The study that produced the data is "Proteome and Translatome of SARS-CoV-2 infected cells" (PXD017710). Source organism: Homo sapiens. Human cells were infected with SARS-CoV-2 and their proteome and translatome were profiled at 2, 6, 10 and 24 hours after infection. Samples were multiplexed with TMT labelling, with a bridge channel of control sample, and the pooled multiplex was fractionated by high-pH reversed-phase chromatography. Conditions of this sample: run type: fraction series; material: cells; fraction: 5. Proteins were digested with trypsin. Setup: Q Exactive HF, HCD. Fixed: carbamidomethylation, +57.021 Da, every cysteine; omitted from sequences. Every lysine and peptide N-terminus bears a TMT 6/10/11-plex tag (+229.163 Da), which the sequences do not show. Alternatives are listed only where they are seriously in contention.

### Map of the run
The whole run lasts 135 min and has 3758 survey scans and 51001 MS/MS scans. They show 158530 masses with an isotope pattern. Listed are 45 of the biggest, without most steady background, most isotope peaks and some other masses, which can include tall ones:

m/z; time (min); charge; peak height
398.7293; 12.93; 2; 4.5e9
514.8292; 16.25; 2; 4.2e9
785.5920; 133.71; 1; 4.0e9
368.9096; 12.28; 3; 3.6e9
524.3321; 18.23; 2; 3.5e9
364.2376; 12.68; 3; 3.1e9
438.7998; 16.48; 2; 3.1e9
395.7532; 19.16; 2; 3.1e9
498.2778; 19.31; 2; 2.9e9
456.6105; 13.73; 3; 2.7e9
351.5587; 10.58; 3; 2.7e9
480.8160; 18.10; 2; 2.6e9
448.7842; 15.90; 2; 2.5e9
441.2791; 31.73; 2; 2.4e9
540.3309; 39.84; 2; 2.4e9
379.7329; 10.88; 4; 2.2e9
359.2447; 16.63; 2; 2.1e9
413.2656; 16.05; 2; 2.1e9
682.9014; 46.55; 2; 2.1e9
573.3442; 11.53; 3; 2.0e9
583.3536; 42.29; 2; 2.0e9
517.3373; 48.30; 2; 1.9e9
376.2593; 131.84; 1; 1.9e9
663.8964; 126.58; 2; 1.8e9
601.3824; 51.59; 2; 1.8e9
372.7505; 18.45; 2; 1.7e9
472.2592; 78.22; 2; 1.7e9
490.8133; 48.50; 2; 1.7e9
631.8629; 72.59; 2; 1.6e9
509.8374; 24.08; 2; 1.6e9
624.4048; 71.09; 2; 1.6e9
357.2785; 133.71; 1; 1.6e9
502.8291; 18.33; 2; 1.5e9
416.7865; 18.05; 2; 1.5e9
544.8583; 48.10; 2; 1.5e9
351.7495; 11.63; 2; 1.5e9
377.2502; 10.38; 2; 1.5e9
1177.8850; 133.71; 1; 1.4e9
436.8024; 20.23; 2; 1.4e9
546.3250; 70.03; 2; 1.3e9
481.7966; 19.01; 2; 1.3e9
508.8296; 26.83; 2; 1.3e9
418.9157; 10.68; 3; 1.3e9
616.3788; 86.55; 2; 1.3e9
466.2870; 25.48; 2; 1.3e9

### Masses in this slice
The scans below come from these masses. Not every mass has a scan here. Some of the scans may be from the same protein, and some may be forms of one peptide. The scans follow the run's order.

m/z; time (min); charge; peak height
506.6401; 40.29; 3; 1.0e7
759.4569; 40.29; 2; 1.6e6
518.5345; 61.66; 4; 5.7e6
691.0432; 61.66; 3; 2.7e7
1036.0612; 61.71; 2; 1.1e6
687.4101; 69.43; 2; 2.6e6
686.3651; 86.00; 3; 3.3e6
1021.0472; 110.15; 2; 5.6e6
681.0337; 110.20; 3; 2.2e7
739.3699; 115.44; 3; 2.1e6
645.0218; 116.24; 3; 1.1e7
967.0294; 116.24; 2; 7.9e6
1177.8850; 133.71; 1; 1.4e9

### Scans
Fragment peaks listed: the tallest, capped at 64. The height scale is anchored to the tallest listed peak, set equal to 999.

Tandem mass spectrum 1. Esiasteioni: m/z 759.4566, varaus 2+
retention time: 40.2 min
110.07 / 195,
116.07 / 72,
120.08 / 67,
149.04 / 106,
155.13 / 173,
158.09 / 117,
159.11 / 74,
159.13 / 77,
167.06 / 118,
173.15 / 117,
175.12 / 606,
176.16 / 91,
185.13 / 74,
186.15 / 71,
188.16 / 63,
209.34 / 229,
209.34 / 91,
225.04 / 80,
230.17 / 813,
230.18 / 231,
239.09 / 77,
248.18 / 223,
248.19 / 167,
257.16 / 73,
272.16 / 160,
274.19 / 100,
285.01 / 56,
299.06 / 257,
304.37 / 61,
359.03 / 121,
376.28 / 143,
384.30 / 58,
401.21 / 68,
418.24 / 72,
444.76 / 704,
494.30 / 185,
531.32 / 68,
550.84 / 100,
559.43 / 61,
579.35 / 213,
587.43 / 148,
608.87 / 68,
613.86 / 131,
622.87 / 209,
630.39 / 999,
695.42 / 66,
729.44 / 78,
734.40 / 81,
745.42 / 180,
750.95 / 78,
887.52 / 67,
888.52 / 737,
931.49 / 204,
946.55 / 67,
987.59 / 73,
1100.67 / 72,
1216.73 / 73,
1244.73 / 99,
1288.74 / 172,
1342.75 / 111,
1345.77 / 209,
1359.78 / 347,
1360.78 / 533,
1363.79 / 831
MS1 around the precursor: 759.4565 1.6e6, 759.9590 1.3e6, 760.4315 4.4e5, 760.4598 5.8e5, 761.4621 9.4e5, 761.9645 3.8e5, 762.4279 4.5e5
Best candidate: KGEDVLGSVR
P(correct): 99%
Peak assignments:
158.09: y1-NH3
175.12: y1
230.17: cleaved tag
257.16: y2-NH3
274.19: y2
401.21: y4-NH3
418.24: y4
494.30: b5^2+
531.32: y5
550.84: b6^2+
559.43: a1
579.35: b7^2+
587.43: b1
613.86: b8-H2O^2+
622.87: b8^2+
630.39: y6
745.42: y7
750.95: p-NH3^2+
888.52: b4
931.49: y9
987.59: b5
1100.67: b6
1216.73: a8
1244.73: b8

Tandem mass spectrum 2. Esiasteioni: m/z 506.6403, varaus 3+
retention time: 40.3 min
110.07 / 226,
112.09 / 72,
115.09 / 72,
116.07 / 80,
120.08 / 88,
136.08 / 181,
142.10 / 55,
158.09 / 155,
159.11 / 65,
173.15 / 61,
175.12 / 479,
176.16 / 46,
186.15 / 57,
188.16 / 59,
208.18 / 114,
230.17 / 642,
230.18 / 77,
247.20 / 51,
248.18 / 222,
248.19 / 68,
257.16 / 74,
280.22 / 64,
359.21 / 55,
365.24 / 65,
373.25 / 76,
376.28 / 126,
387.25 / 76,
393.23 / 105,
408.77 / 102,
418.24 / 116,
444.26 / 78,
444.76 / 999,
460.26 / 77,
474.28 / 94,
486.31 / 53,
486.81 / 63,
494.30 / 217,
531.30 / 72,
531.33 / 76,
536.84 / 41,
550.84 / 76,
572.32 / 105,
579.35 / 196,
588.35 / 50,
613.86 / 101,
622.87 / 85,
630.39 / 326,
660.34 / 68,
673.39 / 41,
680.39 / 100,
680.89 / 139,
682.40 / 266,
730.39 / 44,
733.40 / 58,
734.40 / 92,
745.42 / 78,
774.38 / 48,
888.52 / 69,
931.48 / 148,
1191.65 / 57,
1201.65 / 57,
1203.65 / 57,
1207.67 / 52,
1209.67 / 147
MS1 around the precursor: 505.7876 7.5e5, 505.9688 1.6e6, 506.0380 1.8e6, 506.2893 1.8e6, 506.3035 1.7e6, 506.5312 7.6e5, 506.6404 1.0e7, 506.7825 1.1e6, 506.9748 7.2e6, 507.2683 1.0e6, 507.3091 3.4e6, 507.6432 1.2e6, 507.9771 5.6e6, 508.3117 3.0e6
Same neutral mass as scan 1, at another charge and at about the same time. Shared peaks include that scan's b7^2+, b8^2+, y1, y4, y5, y6, y7 and y9.
Best candidate: KGEDVLGSVR
P(correct): 99%
Peak assignments:
112.09: imm. R-NH3
158.09: y1-NH3
175.12: y1
230.17: cleaved tag
257.16: y2-NH3
387.25: b3^2+
418.24: y4
444.76: b4^2+
494.30: b5^2+
531.33: y5
550.84: b6^2+
579.35: b7^2+
613.86: b8-H2O^2+
622.87: b8^2+
630.39: y6
745.42: y7
888.52: b4
931.48: y9

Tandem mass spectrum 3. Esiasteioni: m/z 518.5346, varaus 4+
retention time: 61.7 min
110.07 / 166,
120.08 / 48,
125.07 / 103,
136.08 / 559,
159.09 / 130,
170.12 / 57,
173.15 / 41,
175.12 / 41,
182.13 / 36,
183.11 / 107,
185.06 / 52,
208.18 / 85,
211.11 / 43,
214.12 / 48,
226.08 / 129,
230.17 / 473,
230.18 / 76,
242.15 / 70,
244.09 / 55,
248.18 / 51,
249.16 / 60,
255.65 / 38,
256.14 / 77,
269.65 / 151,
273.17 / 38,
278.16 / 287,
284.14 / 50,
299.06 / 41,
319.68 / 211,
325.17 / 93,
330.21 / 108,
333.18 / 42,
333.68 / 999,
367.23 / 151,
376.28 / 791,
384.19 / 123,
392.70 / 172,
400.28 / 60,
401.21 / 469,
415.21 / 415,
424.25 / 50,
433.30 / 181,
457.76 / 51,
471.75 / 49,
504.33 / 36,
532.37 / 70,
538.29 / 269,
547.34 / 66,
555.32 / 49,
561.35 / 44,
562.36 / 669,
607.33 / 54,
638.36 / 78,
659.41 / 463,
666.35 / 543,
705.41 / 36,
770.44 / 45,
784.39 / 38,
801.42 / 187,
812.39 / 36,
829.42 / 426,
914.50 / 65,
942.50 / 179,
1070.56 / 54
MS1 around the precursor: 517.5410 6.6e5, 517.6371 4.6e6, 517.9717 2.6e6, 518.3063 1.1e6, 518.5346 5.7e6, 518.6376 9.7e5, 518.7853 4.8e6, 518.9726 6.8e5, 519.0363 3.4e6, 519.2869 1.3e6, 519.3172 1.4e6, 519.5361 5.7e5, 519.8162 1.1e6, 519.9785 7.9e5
Best candidate: HGNQYIQVNEPWK
P(correct): 99%
Peak assignments:
110.07: imm. H
136.08: imm. Y
159.09: imm. W
214.12: VN internal
226.08: NE-H2O internal
230.17: cleaved tag
242.15: IQ internal
244.09: NE internal
256.14: PW-CO internal
269.65: b3^2+
273.17: y2-NH3^2+
284.14: PW internal
325.17: b4-NH3^2+
330.21: y3^2+
333.68: b4^2+
367.23: b1
376.28: y1
415.21: b5^2+
424.25: b2
471.75: b6^2+
538.29: b3
562.36: y2
638.36: a4
659.41: y3
666.35: b4
770.44: y4-H2O
801.42: a5
812.39: b5-NH3
829.42: b5
914.50: a6
942.50: b6
1070.56: b7

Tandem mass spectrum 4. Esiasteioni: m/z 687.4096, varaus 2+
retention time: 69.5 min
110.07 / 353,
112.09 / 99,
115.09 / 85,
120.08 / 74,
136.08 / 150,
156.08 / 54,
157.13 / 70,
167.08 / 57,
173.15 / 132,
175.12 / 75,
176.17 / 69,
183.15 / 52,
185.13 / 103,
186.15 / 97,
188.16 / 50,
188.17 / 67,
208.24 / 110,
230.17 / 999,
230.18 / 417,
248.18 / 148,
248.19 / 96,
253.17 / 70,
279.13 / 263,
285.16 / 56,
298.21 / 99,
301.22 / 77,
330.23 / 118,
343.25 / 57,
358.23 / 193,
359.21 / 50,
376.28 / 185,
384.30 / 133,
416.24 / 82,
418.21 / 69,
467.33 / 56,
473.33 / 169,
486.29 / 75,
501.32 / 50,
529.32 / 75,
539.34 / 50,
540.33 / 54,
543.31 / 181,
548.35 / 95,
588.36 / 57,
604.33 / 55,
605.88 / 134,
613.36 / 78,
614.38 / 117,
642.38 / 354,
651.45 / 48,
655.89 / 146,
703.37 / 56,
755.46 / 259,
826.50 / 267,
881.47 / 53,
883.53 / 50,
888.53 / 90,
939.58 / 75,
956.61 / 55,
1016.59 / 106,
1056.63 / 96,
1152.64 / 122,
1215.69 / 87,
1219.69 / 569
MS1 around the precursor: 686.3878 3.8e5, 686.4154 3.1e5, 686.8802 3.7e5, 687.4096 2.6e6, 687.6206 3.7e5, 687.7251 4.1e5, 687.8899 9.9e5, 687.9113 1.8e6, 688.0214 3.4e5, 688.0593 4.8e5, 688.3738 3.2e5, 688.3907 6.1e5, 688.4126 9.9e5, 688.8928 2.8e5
Best candidate: QQGVLALRPY
P(correct): 99%
Peak assignments:
112.09: imm. R-NH3
136.08: imm. Y
230.17: cleaved tag
279.13: y2
285.16: QGV internal
298.21: LAL internal
330.23: a1
358.23: b1
418.21: y3-NH3
486.29: b2
539.34: b8-H2O^2+
543.31: b3
548.35: b8^2+
588.36: b9-NH3^2+
614.38: a4
642.38: b4
755.46: b5
826.50: b6
888.53: y8
939.58: b7
1016.59: y9

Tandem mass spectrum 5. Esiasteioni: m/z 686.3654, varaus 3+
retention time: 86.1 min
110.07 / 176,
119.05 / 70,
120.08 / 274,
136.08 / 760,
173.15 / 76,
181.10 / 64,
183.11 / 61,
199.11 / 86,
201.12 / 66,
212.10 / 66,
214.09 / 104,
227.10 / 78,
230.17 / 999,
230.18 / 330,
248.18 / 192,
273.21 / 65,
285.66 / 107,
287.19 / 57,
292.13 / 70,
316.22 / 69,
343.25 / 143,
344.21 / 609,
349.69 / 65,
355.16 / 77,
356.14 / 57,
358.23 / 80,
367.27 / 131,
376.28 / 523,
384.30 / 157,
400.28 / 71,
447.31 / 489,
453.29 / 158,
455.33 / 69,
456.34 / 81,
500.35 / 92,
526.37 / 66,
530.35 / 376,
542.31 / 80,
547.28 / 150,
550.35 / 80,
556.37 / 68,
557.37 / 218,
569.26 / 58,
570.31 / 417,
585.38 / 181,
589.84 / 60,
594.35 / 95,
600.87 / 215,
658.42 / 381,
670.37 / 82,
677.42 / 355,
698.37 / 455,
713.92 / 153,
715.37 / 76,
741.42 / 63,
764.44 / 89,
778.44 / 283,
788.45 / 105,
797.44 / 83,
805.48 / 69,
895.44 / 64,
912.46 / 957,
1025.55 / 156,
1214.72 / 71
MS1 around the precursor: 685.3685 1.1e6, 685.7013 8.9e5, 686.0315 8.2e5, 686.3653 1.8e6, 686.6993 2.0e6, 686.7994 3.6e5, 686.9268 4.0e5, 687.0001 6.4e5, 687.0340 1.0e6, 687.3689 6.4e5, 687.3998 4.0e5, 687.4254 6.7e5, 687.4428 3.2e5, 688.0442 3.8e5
Best candidate: NPEQVDLYQFM(ox)AK
P(correct): 99%
Peak assignments:
120.08: imm. F
136.08: imm. Y
199.11: PE-CO internal
227.10: PE internal
230.17: cleaved tag
292.13: YQ internal
316.22: a1
344.21: b1
355.16: PEQ internal
376.28: y1
447.31: y2
530.35: y3-CH4SO
542.31: a3
569.26: PEQVD internal
570.31: b3
594.35: y3
670.37: a4
677.42: y4-CH4SO
698.37: b4
741.42: y4
797.44: b5
805.48: y5-CH4SO
895.44: b6-NH3
912.46: b6
1025.55: b7

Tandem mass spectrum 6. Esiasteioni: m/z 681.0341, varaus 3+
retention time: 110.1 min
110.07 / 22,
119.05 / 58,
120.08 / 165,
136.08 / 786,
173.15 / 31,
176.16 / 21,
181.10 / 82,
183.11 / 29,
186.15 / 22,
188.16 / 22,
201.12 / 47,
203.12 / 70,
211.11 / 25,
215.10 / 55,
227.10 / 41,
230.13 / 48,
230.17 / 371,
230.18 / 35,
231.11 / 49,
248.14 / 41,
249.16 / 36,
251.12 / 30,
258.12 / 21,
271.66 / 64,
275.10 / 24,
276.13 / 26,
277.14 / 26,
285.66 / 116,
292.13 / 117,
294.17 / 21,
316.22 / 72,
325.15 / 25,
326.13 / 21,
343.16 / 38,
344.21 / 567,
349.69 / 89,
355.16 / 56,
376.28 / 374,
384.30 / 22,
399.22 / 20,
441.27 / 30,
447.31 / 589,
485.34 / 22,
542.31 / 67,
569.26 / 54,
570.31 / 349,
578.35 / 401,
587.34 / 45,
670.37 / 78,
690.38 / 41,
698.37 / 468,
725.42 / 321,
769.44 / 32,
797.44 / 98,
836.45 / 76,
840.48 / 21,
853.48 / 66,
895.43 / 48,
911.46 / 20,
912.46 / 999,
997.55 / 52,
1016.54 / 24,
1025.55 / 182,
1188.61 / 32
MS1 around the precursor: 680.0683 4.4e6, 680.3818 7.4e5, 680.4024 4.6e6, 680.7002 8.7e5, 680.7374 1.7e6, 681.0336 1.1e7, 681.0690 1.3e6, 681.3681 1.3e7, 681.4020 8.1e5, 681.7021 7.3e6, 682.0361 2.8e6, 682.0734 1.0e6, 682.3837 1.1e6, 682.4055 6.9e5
Relative to scan 5, this peptide measures about 15.99 Da lighter. Recurring here: scan 5's b1, b3, b4, b5, b6, b7, y1 and y2. Shifted by that mass: that scan's y3 to 578.35, y4 to 725.42.
Best candidate: NPEQVDLYQFMAK
P(correct): 99%
Peak assignments:
120.08: imm. F
136.08: imm. Y
215.10: VD internal
227.10: PE internal
230.17: cleaved tag
248.14: QF-CO internal
276.13: QF internal
292.13: YQ internal
316.22: a1
343.16: QVD internal
344.21: b1
355.16: PEQ internal
376.28: y1
441.27: b2
447.31: y2
542.31: a3
569.26: PEQVD internal
570.31: b3
578.35: y3
670.37: a4
698.37: b4
725.42: y4
769.44: a5
797.44: b5
836.45: y5-NH3
853.48: y5
895.43: b6-NH3
912.46: b6
997.55: a7
1016.54: y6
1025.55: b7
1188.61: b8

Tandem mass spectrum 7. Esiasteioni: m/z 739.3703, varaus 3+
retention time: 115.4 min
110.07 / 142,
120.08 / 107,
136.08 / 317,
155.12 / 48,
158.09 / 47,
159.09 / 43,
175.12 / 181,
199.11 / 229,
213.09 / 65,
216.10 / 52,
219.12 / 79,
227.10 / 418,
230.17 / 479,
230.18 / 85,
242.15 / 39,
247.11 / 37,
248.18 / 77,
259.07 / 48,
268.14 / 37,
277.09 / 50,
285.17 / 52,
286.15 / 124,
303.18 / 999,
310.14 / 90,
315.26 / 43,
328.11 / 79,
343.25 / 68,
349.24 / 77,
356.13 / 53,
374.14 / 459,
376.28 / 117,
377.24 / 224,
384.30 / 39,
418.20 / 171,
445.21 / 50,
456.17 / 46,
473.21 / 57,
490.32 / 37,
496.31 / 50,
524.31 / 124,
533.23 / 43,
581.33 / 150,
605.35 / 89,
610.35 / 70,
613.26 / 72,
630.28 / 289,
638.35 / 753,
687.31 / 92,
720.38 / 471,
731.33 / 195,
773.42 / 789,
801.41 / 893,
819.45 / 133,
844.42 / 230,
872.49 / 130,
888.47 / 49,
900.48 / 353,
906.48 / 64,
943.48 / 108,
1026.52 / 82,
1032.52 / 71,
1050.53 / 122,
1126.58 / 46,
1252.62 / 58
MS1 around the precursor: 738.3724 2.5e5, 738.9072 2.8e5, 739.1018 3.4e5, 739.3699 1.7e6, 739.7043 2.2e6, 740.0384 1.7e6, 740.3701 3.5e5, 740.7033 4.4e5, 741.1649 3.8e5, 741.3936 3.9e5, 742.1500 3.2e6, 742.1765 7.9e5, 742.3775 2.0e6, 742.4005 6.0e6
Best candidate: FFGGYVPEM(ox)VLTPDDQR
P(correct): 99%
Peak assignments:
120.08: imm. F
136.08: imm. Y
158.09: y1-NH3
175.12: y1
199.11: TP internal
213.09: PD internal
219.12: M(ox)V-CO internal
227.10: PE internal
230.17: cleaved tag
247.11: M(ox)V internal
259.07: EM(ox)-H2O internal
277.09: EM(ox) internal
285.17: y2-H2O
286.15: y2-NH3
303.18: y2
328.11: PDD internal
349.24: a1
356.13: PEM(ox)-H2O internal
374.14: PEM(ox) internal
377.24: b1
418.20: y3
456.17: PDDQ internal
473.21: VPEM(ox) internal
496.31: a2
524.31: b2
533.23: y4
581.33: b3
610.35: a4
613.26: y5-NH3
630.28: y5
638.35: b4
731.33: y6
773.42: a5
801.41: b5
844.42: y7
872.49: a6
900.48: b6
943.48: y8
1026.52: y9-CH4SO
1126.58: b8
1252.62: y11-CH4SO

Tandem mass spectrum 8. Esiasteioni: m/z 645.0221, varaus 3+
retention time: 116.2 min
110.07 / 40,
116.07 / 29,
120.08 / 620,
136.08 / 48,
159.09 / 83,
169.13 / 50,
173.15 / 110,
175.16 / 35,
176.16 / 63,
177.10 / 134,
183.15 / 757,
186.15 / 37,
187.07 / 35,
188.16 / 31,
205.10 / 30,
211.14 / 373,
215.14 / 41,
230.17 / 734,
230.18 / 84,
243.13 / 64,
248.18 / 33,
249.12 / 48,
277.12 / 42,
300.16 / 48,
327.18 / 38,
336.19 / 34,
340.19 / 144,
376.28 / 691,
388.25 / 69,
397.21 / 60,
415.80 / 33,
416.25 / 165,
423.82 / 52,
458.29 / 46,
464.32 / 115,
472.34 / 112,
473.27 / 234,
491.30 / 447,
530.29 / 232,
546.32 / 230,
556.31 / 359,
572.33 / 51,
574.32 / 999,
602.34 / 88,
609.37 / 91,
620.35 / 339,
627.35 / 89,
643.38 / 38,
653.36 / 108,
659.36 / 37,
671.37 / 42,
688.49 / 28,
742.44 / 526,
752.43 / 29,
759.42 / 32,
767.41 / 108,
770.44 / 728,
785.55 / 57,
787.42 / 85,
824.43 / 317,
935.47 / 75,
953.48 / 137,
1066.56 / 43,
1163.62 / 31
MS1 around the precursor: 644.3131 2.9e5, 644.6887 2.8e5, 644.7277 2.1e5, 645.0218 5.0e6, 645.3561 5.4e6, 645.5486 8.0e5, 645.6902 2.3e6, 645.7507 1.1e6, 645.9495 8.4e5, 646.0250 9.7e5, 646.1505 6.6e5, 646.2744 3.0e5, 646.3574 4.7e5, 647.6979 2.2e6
Best candidate: WGTPVPLEGFEDK
P(correct): 99%
Peak assignments:
120.08: imm. F
159.09: imm. W
177.10: GF-CO internal
183.15: PL-CO internal
187.07: EG internal
205.10: GF internal
211.14: PL internal
215.14: LE-CO internal
230.17: cleaved tag
243.13: LE internal
249.12: FE-CO internal
277.12: FE internal
300.16: LEG internal
340.19: PLE internal
376.28: y1
388.25: a1
397.21: PLEG internal
416.25: b1
473.27: b2
491.30: y2
546.32: a3
556.31: b3-H2O
574.32: b3
602.34: y3-H2O
620.35: y3
643.38: a4
653.36: b4-H2O
671.37: b4
742.44: a5
752.43: b5-H2O
767.41: y4
770.44: b5
824.43: y5
935.47: y6-H2O
953.48: y6
1066.56: y7
1163.62: y8

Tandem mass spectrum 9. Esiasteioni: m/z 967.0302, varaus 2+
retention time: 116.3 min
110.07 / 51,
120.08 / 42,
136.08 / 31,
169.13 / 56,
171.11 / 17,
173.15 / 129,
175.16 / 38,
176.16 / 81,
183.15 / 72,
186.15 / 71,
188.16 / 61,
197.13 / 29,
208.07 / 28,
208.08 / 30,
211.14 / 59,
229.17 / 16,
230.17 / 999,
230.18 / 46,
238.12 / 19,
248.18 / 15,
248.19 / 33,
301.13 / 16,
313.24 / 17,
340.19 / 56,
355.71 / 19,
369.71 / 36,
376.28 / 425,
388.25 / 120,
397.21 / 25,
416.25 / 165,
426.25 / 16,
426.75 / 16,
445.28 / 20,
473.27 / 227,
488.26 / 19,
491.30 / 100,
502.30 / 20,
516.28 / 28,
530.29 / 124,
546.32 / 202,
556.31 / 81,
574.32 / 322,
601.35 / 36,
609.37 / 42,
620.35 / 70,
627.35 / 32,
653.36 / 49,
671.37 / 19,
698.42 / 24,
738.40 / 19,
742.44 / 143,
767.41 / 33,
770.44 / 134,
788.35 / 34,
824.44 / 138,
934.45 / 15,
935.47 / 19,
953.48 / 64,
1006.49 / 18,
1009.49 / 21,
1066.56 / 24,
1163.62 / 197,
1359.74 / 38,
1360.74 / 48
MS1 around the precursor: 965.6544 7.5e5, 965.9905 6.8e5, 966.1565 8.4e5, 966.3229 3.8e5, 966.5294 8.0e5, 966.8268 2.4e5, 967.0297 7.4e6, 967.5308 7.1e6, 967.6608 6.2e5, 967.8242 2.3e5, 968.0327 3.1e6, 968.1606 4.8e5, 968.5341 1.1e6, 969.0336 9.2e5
Same neutral mass as scan 8, in a different charge state and at about the same time. Recurring here: that scan's y1, y2, y3, y4, y5, y6, y7 and y8.
Best candidate: WGTPVPLEGFEDK
P(correct): 99%
Peak assignments:
120.08: imm. F
169.13: PV-CO internal
183.15: PL-CO internal
197.13: PV internal
211.14: PL internal
230.17: cleaved tag
340.19: PLE internal
376.28: y1
388.25: a1
397.21: PLEG internal
416.25: b1
445.28: a2
473.27: b2
491.30: y2
546.32: a3
556.31: b3-H2O
574.32: b3
620.35: y3
653.36: b4-H2O
671.37: b4
742.44: a5
767.41: y4
770.44: b5
824.44: y5
935.47: y6-H2O
953.48: y6
1066.56: y7
1163.62: y8
1359.74: y10
1360.74: y10 isotope

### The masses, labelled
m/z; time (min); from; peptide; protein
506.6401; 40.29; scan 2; KGEDVLGSVR; MARS1
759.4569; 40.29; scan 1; KGEDVLGSVR; MARS1
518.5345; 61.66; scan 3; HGNQYIQVNEPWK; MARS1
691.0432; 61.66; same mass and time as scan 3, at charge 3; HGNQYIQVNEPWK; MARS1
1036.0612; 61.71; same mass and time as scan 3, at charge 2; HGNQYIQVNEPWK; MARS1
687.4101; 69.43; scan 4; QQGVLALRPY; MARS1
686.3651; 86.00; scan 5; NPEQVDLYQFM(ox)AK; MARS1
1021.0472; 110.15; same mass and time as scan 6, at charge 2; NPEQVDLYQFMAK; MARS1
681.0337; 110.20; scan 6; NPEQVDLYQFMAK; MARS1
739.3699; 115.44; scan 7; FFGGYVPEM(ox)VLTPDDQR; MARS1
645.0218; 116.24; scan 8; WGTPVPLEGFEDK; MARS1
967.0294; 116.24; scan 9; WGTPVPLEGFEDK; MARS1
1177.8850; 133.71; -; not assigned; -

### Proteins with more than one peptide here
- Scans 1, 2, 3, 4, 5, 6, 7, 8 and 9: 6 peptides of Methionine--tRNA ligase, cytoplasmic (MARS1, P56192). These scans cover residues 109-118, 192-201, 501-513, 542-554, 664-680 and 714-726 of its 900 residues.